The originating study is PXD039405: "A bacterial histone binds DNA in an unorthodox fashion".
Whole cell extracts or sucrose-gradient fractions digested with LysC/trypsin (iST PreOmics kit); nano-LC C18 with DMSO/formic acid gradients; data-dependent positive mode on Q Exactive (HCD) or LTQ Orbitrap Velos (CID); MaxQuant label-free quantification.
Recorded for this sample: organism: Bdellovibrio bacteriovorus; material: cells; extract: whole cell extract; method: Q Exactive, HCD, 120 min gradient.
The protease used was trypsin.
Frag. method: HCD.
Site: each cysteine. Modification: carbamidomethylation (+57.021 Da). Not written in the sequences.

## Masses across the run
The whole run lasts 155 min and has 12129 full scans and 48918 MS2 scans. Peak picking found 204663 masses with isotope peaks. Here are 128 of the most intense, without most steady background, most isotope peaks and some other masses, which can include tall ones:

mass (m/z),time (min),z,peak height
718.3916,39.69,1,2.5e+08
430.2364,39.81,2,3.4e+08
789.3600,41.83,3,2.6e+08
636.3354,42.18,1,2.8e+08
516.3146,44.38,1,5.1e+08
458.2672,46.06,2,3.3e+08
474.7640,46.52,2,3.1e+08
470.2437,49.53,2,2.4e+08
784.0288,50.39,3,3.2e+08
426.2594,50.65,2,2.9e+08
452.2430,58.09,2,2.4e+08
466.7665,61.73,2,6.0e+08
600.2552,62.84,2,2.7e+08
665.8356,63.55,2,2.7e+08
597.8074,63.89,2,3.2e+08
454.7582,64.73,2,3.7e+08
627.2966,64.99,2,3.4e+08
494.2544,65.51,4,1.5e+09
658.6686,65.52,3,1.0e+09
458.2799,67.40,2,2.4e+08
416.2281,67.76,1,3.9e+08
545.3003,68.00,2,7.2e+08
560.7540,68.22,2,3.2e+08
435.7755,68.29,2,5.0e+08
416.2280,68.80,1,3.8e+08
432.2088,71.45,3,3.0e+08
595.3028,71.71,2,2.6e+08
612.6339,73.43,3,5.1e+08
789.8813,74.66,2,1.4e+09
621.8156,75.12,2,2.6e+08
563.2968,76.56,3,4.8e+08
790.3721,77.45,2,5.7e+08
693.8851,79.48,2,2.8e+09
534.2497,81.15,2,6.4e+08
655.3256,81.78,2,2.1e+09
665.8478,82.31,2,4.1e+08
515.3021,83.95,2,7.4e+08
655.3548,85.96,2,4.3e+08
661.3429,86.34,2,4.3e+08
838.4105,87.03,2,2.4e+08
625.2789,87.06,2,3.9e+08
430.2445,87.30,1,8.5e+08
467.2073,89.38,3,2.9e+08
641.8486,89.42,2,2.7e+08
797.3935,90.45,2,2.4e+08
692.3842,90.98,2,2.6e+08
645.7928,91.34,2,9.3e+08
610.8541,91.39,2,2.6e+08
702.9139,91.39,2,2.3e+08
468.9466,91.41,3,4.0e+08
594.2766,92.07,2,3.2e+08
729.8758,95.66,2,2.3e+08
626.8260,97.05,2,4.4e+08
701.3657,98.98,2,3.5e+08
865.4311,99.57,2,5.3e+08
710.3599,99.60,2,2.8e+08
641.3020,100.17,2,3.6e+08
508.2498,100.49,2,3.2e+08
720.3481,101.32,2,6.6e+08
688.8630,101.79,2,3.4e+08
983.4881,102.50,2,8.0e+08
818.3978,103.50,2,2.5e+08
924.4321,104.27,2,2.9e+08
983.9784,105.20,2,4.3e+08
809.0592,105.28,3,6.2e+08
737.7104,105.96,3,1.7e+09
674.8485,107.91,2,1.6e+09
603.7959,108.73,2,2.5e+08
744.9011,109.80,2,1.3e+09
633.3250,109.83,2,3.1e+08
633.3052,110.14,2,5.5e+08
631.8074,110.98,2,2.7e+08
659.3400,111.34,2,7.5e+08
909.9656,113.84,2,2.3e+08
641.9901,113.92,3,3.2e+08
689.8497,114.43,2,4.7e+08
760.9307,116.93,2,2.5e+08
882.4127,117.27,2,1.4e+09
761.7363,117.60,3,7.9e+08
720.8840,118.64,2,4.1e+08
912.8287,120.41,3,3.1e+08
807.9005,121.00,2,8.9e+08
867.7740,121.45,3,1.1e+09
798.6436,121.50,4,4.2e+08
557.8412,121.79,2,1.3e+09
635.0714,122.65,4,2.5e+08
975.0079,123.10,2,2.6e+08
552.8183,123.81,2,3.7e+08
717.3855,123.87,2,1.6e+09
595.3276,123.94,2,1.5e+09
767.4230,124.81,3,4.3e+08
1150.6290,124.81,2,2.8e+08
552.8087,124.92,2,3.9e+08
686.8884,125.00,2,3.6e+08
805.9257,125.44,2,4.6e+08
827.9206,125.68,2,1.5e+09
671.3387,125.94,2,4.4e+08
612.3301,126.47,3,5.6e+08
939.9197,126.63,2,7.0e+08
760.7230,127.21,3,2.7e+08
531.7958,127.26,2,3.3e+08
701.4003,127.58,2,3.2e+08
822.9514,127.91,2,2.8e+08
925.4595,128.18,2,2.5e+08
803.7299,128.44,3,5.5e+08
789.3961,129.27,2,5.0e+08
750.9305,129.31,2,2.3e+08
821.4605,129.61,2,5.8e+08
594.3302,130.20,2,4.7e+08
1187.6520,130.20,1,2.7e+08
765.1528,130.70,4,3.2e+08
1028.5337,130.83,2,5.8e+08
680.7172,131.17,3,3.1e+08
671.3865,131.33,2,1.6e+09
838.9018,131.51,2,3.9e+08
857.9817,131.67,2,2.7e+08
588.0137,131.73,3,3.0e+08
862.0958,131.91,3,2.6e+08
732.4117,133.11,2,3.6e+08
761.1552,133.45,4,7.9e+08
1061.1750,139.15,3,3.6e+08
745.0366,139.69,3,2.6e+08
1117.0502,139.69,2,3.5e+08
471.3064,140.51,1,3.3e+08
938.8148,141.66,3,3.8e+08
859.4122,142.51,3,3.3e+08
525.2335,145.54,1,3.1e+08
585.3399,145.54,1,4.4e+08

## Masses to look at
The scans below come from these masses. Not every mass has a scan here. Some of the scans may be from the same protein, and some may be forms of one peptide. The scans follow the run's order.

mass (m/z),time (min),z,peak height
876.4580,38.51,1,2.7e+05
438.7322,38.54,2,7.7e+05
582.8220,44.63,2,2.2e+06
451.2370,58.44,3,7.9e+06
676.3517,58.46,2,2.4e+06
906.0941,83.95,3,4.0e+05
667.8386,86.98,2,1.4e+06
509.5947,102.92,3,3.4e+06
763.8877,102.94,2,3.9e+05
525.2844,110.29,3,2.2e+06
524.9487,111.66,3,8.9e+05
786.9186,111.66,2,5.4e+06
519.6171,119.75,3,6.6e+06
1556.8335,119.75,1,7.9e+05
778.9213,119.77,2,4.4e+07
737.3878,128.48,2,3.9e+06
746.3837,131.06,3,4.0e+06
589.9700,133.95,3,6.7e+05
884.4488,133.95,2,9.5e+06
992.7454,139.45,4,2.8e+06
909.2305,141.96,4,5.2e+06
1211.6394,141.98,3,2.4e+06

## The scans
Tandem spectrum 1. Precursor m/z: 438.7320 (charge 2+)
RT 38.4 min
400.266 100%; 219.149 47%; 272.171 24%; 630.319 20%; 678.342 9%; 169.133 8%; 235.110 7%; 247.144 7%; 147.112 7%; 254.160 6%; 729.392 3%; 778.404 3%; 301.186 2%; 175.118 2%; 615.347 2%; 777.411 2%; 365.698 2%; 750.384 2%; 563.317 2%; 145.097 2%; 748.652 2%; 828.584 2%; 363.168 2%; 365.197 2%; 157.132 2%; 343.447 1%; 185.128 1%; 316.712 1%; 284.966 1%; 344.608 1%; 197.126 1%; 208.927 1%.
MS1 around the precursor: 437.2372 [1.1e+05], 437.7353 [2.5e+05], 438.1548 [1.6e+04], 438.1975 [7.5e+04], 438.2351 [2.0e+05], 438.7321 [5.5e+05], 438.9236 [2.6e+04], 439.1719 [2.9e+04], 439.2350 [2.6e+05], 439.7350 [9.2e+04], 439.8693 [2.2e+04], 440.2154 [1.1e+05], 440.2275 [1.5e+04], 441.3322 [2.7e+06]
Candidate peptides:
1. FVDDPRK	strong, 95%
Protein: S1 motif domain-containing protein (Bd0954, Q6MPA5)
Interpreted peaks:
147.112 → y1
219.149 → a2
247.144 → b2
254.160 → int(PR)
365.197 → y6++
400.266 → y3
630.319 → y5
729.392 → y6

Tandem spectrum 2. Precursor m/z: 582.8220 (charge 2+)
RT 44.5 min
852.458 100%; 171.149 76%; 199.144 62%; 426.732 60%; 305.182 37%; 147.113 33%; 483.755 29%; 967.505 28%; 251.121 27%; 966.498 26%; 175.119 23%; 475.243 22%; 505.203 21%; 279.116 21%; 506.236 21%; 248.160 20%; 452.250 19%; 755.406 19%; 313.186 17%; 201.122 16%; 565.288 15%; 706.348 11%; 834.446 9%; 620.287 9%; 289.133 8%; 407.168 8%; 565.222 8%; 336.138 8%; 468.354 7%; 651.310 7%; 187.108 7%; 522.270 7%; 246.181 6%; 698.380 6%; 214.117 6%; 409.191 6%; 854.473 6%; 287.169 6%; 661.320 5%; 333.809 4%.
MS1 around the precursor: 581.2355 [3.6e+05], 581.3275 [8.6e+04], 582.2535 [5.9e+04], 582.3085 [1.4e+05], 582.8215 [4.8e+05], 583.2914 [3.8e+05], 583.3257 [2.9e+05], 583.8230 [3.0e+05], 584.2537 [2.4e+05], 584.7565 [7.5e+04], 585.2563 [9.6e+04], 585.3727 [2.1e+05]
Candidate peptides:
1. VVNPGDHVTVK	very strong, 99%
Protein: S1 motif domain-containing protein (Bd0954, Q6MPA5)
Interpreted peaks:
147.113 → y1
171.149 → a2
199.144 → b2
201.122 → int(VT)
214.117 → int(VN)
246.181 → y2
313.186 → b3
407.168 → int(PGDH)
426.732 → y8++
475.243 → y9-NH3++
483.755 → y9++
506.236 → int(PGDHV)
698.380 → y6
755.406 → y7
834.446 → y8-H2O
852.458 → y8
966.498 → y9
967.505 → y9 13C

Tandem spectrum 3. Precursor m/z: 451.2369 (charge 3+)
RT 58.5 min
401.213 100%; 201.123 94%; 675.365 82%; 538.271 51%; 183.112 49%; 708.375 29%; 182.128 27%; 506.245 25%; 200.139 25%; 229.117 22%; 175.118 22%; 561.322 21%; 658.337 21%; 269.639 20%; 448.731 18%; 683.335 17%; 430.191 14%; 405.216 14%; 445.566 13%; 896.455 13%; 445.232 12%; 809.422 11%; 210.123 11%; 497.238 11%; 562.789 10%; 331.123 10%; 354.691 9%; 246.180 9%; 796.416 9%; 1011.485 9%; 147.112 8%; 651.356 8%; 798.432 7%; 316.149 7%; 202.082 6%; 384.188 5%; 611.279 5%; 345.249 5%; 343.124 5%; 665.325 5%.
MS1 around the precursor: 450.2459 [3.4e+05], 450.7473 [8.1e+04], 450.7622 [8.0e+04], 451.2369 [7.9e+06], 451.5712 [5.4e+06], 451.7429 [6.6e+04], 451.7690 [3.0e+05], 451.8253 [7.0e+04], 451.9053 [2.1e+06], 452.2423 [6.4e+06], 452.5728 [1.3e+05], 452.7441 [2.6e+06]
Candidate peptides:
1. QVLDSTGIHPER	very strong, 99%
Protein: S1 motif domain-containing protein (Bd0954, Q6MPA5)
Interpreted peaks:
175.118 → y1
200.139 → a2
201.123 → int(LD-CO)
210.123 → b2-H2O
229.117 → int(LD)
269.639 → y4++
316.149 → int(LDS)
354.691 → y6++
384.188 → y3-NH3
401.213 → y3
405.216 → y7++
445.232 → p-H2O+++
445.566 → p-H2O+++ 13C
448.731 → y8++
497.238 → y9-H2O++
506.245 → y9++
538.271 → y4
562.789 → y10++
651.356 → y5
683.335 → b7-H2O
708.375 → y6
796.416 → b8-H2O
809.422 → y7
896.455 → y8
1011.485 → y9

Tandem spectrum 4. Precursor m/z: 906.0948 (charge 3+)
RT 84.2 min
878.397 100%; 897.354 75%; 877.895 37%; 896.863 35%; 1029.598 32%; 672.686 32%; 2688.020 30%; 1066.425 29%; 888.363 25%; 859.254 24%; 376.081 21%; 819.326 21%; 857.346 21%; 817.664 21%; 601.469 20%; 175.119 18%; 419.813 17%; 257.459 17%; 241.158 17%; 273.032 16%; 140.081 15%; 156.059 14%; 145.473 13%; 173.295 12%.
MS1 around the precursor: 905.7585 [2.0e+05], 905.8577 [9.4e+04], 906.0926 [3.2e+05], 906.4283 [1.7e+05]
Candidate peptides: no confident match

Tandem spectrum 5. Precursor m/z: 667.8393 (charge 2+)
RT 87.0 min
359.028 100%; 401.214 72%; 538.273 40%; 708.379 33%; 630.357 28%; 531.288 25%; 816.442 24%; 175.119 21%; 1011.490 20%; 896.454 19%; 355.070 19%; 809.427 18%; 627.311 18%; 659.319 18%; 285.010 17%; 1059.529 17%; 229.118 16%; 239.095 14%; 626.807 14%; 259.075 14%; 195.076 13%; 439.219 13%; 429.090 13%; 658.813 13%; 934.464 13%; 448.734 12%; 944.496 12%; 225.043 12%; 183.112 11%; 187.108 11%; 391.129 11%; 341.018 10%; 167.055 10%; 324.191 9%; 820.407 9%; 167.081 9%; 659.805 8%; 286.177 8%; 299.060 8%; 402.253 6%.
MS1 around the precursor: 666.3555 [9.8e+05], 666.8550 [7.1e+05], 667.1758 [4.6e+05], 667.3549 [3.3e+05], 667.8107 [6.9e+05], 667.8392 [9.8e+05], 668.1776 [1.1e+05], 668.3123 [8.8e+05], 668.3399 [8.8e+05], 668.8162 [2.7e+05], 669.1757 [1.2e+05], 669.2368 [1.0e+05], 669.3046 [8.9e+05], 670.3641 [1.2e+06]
Relative to scan 3, this peptide measures about 17.02 Da lighter. Shared peaks include that scan's y1, y3, y4, y6, y7, y8, y8++ and y9.
Candidate peptides:
1. (pyro)-QVLDSTGIHPER	very strong, 99%
Protein: S1 motif domain-containing protein (Bd0954, Q6MPA5)
Interpreted peaks:
175.119 → y1
183.112 → a2
324.191 → b3
401.214 → y3
439.219 → b4
448.734 → y8++
538.273 → y4
708.379 → y6
809.427 → y7
896.454 → y8
934.464 → b9
1011.490 → y9
Probably mixed in: QM(ox)DQWVELNR [z=2] - b3 391.129, y4 531.288, y5 630.357, y6 816.442, y7 944.496, y8 1059.529

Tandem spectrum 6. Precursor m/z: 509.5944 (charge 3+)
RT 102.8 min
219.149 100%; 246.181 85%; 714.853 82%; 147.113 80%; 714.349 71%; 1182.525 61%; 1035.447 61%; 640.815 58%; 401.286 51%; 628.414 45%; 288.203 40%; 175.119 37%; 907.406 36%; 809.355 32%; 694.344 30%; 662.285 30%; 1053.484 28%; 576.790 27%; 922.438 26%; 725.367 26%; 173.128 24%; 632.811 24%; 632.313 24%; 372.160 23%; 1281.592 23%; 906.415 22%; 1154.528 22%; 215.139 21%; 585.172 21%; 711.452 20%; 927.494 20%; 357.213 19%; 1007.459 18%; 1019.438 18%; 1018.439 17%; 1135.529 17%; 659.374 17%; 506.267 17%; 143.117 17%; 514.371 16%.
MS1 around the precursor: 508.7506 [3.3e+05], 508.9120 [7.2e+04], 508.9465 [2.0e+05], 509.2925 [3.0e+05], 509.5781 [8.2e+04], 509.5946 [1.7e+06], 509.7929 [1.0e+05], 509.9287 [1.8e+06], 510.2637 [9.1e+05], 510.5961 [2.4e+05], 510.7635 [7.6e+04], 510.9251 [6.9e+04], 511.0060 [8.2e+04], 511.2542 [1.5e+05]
Candidate peptides:
1. VFQFRDDIMEVK	very strong, 99%
Protein: S1 motif domain-containing protein (Bd0954, Q6MPA5)
Interpreted peaks:
147.113 → y1
219.149 → a2
246.181 → y2
357.213 → y3-H2O
506.267 → y4
576.790 → b9++
632.313 → y10-NH3++
632.811 → y10-NH3++ 13C
640.815 → y10++
714.349 → y11++
714.853 → y11++ 13C
1135.529 → b9-NH3
1281.592 → b10

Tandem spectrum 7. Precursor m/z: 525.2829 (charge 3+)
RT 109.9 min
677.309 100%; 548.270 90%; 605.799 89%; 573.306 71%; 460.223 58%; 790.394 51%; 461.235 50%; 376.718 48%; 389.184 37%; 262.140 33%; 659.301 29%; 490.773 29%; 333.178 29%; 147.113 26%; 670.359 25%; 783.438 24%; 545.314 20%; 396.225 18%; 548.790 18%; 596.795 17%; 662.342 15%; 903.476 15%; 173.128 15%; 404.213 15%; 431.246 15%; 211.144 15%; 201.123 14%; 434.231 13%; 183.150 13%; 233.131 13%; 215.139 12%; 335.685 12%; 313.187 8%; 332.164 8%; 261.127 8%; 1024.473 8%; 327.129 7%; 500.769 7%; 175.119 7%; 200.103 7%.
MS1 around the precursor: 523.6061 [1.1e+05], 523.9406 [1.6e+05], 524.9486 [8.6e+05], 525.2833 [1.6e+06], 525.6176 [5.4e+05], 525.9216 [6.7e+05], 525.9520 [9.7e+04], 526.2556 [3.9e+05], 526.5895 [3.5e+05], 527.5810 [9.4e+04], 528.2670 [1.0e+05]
Candidate peptides:
1. M(ox)LQALPLIESGAADK isolated at M+1	very strong, 99%
Protein: Asparaginase (Bd2485, Q6MKB9)
Interpreted peaks:
147.113 → y1
183.150 → int(LP-CO)
200.103 → int(QA)
211.144 → int(LP)
233.131 → a2
261.127 → b2
262.140 → y2
313.187 → int(LQA)
333.178 → y3
389.184 → b3
396.225 → b4-CH4SO
404.213 → y4
460.223 → b4
461.235 → y5
500.769 → y10++
545.314 → a5
548.270 → y6
573.306 → b5
659.301 → y7-H2O
670.359 → b6
677.309 → y7
783.438 → b7
790.394 → y8
903.476 → y9

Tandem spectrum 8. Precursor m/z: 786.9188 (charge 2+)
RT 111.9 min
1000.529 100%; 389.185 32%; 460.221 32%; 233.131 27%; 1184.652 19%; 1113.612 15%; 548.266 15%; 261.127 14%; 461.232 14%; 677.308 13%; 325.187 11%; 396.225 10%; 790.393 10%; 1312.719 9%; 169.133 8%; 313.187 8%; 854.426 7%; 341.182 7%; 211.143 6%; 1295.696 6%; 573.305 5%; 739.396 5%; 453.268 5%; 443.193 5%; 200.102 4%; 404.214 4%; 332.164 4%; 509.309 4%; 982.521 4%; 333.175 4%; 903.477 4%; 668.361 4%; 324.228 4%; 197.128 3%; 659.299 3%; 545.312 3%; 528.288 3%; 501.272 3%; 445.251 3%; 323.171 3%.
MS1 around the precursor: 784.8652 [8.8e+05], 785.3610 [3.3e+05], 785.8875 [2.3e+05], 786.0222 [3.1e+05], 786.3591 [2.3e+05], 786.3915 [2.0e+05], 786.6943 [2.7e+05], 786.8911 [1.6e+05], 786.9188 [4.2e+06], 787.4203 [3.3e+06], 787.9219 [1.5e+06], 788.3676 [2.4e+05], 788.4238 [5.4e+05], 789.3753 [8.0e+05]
Candidate peptides:
1. M(ox)LQALPLIESGAADK	very strong, 99%
Protein: Asparaginase (Bd2485, Q6MKB9)
Interpreted peaks:
197.128 → b2-CH4SO
200.102 → int(QA)
211.143 → int(LP)
233.131 → a2
261.127 → b2
313.187 → int(LQA)
324.228 → int(LPL)
325.187 → b3-CH4SO
333.175 → y3
389.185 → b3
396.225 → b4-CH4SO
404.214 → y4
443.193 → b4-NH3
453.268 → int(PLIE)
460.221 → b4
461.232 → y5
509.309 → b5-CH4SO
545.312 → a5
548.266 → y6
573.305 → b5
659.299 → y7-H2O
677.308 → y7
790.393 → y8
903.477 → y9
982.521 → y10-H2O
1000.529 → y10
1113.612 → y11
1184.652 → y12
1312.719 → y13

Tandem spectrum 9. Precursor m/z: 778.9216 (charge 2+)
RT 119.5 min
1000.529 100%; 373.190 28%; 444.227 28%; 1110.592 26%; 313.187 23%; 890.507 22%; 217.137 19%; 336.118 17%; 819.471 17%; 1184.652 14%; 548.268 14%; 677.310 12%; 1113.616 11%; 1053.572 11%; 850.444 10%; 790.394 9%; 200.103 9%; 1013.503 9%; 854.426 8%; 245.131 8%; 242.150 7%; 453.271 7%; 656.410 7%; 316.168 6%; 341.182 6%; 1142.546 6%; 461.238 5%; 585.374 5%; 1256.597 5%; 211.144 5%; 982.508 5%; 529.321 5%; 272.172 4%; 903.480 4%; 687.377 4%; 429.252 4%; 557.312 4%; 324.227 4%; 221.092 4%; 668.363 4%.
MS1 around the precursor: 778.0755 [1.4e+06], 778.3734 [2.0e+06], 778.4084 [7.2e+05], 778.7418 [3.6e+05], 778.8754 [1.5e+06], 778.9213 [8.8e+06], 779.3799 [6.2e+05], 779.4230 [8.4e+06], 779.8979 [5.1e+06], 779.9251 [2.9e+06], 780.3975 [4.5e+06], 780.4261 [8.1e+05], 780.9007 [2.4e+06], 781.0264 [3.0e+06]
Relative to scan 8, this peptide measures about 15.99 Da lighter. Recurring here: scan 8's y5, y6, y7, y8, y9, y10, y11 and y12. Moved by the same mass: that scan's b2 to 245.131, b3 to 373.190, b4 to 444.227, b5 to 557.312.
Candidate peptides:
1. MLQALPLIESGAADK	very strong, 99%
Protein: Asparaginase (Bd2485, Q6MKB9)
Interpreted peaks:
200.103 → int(QA)
211.144 → int(LP)
217.137 → a2
242.150 → int(LQ)
245.131 → b2
313.187 → int(LQA)
324.227 → int(LPL)
373.190 → b3
444.227 → b4
453.271 → int(PLIE)
461.238 → y5
548.268 → y6
557.312 → b5
677.310 → y7
790.394 → y8
903.480 → y9
1000.529 → y10
1113.616 → y11
1184.652 → y12

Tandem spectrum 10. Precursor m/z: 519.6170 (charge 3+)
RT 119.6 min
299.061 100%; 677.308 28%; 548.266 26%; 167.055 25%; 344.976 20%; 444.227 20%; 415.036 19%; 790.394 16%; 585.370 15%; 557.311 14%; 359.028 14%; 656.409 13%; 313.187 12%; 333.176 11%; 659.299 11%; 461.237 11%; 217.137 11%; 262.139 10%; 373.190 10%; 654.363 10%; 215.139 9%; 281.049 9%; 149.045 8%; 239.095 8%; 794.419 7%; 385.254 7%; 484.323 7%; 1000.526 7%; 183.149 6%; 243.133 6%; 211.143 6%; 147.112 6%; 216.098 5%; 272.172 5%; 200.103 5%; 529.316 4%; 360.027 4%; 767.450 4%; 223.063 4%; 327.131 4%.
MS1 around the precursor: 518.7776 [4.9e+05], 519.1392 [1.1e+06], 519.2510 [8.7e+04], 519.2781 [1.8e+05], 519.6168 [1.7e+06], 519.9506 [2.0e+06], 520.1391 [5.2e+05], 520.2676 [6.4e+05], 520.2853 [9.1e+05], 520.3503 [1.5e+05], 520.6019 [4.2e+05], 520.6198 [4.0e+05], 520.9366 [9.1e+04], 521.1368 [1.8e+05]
Same neutral mass as scan 9, in a different charge state and at about the same time. The peaks in common include that scan's b3, b4, b5, y5, y6, y7, y8 and y10.
Candidate peptides:
1. MLQALPLIESGAADK	very strong, 99%
Protein: Asparaginase (Bd2485, Q6MKB9)
Interpreted peaks:
147.112 → y1
200.103 → int(GAA)
216.098 → int(SGA)
217.137 → a2
262.139 → y2
313.187 → int(LQA)
333.176 → y3
373.190 → b3
444.227 → b4
461.237 → y5
529.316 → a5
548.266 → y6
557.311 → b5
654.363 → b6
659.299 → y7-H2O
677.308 → y7
767.450 → b7
790.394 → y8
1000.526 → y10

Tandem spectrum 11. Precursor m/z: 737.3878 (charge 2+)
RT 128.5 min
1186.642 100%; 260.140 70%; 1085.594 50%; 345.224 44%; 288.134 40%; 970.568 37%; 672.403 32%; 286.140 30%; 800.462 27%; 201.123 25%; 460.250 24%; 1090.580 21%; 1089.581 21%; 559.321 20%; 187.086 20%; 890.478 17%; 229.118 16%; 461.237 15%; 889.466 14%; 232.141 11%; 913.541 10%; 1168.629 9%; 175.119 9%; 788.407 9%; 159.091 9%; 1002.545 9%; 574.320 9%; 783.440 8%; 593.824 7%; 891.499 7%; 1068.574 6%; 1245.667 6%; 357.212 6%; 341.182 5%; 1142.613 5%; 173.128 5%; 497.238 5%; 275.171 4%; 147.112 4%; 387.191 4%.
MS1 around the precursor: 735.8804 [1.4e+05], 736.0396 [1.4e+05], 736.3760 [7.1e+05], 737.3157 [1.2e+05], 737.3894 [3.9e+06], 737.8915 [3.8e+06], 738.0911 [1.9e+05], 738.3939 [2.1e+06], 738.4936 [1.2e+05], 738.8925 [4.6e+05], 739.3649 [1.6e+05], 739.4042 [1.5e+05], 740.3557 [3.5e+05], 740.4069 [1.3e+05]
Candidate peptides:
1. DLGVSLTDVIGEGAK	strong, 90%
Protein: S1 motif domain-containing protein (Bd0954, Q6MPA5)
Interpreted peaks:
147.112 → y1
201.123 → a2
229.118 → b2
275.171 → y3
286.140 → b3
357.212 → int(LGVS)
387.191 → y4-NH3
461.237 → y5
574.320 → y6
788.407 → y8
889.466 → y9
1002.545 → y10
1089.581 → y11
1090.580 → y11 13C
1245.667 → y13

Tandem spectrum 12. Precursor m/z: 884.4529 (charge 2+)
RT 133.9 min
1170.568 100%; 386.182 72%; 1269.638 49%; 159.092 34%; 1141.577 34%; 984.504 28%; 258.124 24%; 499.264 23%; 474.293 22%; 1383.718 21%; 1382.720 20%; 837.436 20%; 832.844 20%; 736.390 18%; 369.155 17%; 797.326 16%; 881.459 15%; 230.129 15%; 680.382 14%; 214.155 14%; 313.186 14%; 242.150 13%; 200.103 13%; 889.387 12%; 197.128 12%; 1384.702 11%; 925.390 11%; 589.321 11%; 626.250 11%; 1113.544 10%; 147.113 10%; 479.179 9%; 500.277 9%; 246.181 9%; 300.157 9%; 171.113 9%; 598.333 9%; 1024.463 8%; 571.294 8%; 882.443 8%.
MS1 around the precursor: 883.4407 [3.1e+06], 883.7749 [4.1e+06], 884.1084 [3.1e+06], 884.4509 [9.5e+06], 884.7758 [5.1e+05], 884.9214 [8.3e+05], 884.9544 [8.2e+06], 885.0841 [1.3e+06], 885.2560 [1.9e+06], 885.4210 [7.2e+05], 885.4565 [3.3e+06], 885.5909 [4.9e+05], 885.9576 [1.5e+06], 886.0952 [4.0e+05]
Candidate peptides:
1. WAQLVGEFTFDDIVK	very strong, 99%
Protein: S1 motif domain-containing protein (Bd0954, Q6MPA5)
Interpreted peaks:
147.113 → y1
159.092 → immonium W
200.103 → int(AQ)
214.155 → int(QL-CO)
230.129 → a2
242.150 → int(QL)
246.181 → y2
258.124 → b2
313.186 → int(AQL)
369.155 → b3-NH3
386.182 → b3
474.293 → y4
479.179 → int(TFDD)
499.264 → b4
589.321 → y5
598.333 → b5
736.390 → y6
837.436 → y7
984.504 → y8
1113.544 → y9
1170.568 → y10
1269.638 → y11
1382.720 → y12
1383.718 → y12 13C

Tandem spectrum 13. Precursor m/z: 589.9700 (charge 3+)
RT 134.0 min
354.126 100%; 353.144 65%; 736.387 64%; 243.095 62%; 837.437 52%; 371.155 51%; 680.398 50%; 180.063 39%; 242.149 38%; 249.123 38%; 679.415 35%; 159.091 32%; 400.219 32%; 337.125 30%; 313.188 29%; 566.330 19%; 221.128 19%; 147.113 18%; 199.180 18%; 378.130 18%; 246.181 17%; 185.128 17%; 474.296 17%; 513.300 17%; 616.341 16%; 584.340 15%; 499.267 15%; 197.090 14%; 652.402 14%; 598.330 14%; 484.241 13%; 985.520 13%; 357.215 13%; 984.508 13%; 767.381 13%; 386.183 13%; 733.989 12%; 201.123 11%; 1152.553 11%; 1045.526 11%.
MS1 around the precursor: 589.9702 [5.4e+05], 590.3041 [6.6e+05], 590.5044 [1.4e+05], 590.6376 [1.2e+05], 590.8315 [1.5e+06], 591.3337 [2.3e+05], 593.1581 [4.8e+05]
The same neutral mass as scan 12, at another charge and at about the same time. The peaks in common include scan 12's b4, b5, y1, y2, y4, y6, y7 and y8.
Candidate peptides:
1. WAQLVGEFTFDDIVK	very strong, 99%
Protein: S1 motif domain-containing protein (Bd0954, Q6MPA5)
Interpreted peaks:
147.113 → y1
159.091 → immonium W
246.181 → y2
313.188 → int(AQL)
378.130 → int(FDD)
386.183 → b3
474.296 → y4
484.241 → y8-NH3++
499.267 → b4
598.330 → b5
736.387 → y6
767.381 → b7-NH3
837.437 → y7
984.508 → y8
1152.553 → y10-H2O

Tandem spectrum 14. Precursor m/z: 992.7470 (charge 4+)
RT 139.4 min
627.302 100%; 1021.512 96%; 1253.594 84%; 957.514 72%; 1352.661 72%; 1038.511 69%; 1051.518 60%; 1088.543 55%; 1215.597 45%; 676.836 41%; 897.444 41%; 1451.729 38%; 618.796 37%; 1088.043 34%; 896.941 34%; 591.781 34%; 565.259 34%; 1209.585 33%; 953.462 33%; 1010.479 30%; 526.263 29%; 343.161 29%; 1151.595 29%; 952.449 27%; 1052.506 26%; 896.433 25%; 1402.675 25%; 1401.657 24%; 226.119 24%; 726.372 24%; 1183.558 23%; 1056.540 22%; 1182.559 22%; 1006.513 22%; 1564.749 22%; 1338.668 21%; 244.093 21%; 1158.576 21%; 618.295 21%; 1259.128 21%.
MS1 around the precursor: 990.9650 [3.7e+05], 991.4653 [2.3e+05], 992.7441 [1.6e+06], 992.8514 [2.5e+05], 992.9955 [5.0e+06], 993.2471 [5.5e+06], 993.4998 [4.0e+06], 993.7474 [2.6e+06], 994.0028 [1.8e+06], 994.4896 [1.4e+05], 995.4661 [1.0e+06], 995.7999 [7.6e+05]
Candidate peptides:
1. GSVVESQHQVMAVVVNEVGNLVQYWGHPQYLTM(ox)PR	strong, 90%
Protein: Asparaginase (Bd2485, Q6MKB9)
Interpreted peaks:
226.119 → b3-H2O
244.093 → int(NE)
343.161 → int(VNE)
526.263 → b10++
591.781 → b11++
618.295 → b12-H2O++
618.796 → b12-NH3++
627.302 → b12++
676.836 → b13++
726.372 → b14++
896.433 → y14++
896.941 → y14++ 13C
897.444 → b17++
952.449 → b9
957.514 → y8-CH4SO
1006.513 → y17-CH4SO++
1021.512 → y8
1038.511 → y17++
1051.518 → b10
1088.043 → y18++
1088.543 → y18++ 13C
1151.595 → y10-CH4SO
1158.576 → y9
1182.559 → b11
1183.558 → b11 13C
1209.585 → y20++
1215.597 → y10
1253.594 → b12
1259.128 → y21++
1352.661 → b13
1401.657 → y11
1451.729 → b14
1564.749 → y12

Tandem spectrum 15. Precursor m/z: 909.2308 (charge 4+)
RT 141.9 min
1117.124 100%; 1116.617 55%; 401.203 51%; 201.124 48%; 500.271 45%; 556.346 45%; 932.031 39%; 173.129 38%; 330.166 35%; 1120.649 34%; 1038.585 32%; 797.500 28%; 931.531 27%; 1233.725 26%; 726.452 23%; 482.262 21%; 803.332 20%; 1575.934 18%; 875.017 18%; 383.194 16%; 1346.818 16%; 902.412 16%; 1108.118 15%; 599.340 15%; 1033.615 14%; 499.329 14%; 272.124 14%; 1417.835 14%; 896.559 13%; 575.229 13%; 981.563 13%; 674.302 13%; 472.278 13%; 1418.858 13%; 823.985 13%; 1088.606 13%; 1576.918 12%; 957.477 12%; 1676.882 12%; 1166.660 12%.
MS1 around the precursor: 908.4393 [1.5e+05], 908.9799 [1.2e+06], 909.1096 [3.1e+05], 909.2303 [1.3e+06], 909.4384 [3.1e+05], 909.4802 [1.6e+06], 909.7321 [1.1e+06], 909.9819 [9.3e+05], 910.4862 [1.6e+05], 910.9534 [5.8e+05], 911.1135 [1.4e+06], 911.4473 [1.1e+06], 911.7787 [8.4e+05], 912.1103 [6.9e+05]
Candidate peptides:
1. SLEAVVESCVNNVGVDVNTASAALLSHVAGIGPALAK isolated at M+1	strong, 95%
Protein: S1 motif domain-containing protein (Bd0954, Q6MPA5)
Interpreted peaks:
173.129 → a2
201.124 → b2
272.124 → int(GVD)
330.166 → b3
383.194 → b4-H2O
401.203 → b4
472.278 → a5
482.262 → b5-H2O
499.329 → y5
500.271 → b5
556.346 → y6
599.340 → b6
726.452 → y8
823.985 → y18++
896.559 → y10
931.531 → y20++
932.031 → y20++ 13C
1033.615 → y11
1038.585 → y22++
1108.118 → y24-NH3++
1116.617 → y24++
1117.124 → y24++ 13C
1120.649 → y12
1233.725 → y13
1346.818 → y14
1575.934 → y17

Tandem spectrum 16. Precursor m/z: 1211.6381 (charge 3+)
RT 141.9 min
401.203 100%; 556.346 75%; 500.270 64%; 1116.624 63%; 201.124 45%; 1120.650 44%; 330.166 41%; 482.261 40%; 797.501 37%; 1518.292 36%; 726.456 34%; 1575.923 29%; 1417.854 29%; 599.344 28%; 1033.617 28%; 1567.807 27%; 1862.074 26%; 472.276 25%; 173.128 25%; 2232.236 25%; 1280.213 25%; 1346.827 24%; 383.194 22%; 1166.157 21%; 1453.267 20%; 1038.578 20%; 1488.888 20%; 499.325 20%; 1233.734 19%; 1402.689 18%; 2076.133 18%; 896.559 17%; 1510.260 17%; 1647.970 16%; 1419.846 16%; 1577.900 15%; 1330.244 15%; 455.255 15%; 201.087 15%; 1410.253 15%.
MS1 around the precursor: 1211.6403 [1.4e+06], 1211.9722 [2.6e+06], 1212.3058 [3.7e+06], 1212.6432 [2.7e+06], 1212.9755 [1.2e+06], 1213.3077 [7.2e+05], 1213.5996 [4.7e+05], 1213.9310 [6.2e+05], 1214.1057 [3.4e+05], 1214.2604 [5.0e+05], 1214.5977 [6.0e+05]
Candidate peptides:
1. SLEAVVESCVNNVGVDVNTASAALLSHVAGIGPALAK	very strong, 99%
Protein: S1 motif domain-containing protein (Bd0954, Q6MPA5)
Interpreted peaks:
173.128 → a2
201.087 → int(EA)
201.124 → b2
330.166 → b3
383.194 → b4-H2O
401.203 → b4
472.276 → a5
482.261 → b5-H2O
499.325 → y5
500.270 → b5
556.346 → y6
599.344 → b6
726.456 → y8
896.559 → y10
1033.617 → y11
1038.578 → y22++
1116.624 → y24++
1120.650 → y12
1166.157 → y25++
1233.734 → y13
1280.213 → y27++
1346.827 → y14
1417.854 → y15
1453.267 → y30++
1488.888 → y16
1567.807 → b32++
1575.923 → y17
2076.133 → y22
2232.236 → y24

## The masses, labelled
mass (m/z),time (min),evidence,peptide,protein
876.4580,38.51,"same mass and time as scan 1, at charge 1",FVDDPRK,S1 motif domain-containing protein (Q6MPA5)
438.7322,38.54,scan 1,FVDDPRK,S1 motif domain-containing protein (Q6MPA5)
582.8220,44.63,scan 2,VVNPGDHVTVK,S1 motif domain-containing protein (Q6MPA5)
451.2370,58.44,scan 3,QVLDSTGIHPER,S1 motif domain-containing protein (Q6MPA5)
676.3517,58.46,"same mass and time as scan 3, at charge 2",QVLDSTGIHPER,S1 motif domain-containing protein (Q6MPA5)
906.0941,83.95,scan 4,unassigned,-
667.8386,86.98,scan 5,(pyro)-QVLDSTGIHPER,S1 motif domain-containing protein (Q6MPA5)
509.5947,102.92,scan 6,VFQFRDDIMEVK,S1 motif domain-containing protein (Q6MPA5)
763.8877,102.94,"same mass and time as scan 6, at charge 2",VFQFRDDIMEVK,S1 motif domain-containing protein (Q6MPA5)
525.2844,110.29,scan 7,M(ox)LQALPLIESGAADK isolated at M+1,Asparaginase (Q6MKB9)
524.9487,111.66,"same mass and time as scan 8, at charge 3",M(ox)LQALPLIESGAADK,Asparaginase (Q6MKB9)
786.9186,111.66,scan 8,M(ox)LQALPLIESGAADK,Asparaginase (Q6MKB9)
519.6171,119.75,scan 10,MLQALPLIESGAADK,Asparaginase (Q6MKB9)
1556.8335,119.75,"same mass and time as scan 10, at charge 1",MLQALPLIESGAADK,Asparaginase (Q6MKB9)
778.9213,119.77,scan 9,MLQALPLIESGAADK,Asparaginase (Q6MKB9)
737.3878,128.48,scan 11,DLGVSLTDVIGEGAK,S1 motif domain-containing protein (Q6MPA5)
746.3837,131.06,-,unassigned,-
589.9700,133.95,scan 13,WAQLVGEFTFDDIVK,S1 motif domain-containing protein (Q6MPA5)
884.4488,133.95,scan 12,WAQLVGEFTFDDIVK,S1 motif domain-containing protein (Q6MPA5)
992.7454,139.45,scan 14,GSVVESQHQVMAVVVNEVGNLVQYWGHPQYLTM(ox)PR,Asparaginase (Q6MKB9)
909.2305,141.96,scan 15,SLEAVVESCVNNVGVDVNTASAALLSHVAGIGPALAK isolated at M+1,S1 motif domain-containing protein (Q6MPA5)
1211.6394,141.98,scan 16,SLEAVVESCVNNVGVDVNTASAALLSHVAGIGPALAK,S1 motif domain-containing protein (Q6MPA5)

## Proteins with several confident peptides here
- Scans 1, 2, 3, 5, 6, 11, 12, 13, 15 and 16: 7 peptides of S1 motif domain-containing protein (Bd0954, Q6MPA5). These scans cover residues 482-518, 560-571, 581-595, 604-618, 633-644 and 685-702 of its 780 residues.
- Scans 7, 8, 9, 10 and 14: 2 peptides of Asparaginase (Bd2485, Q6MKB9). These scans cover residues 42-76 and 81-95 of its 362 residues.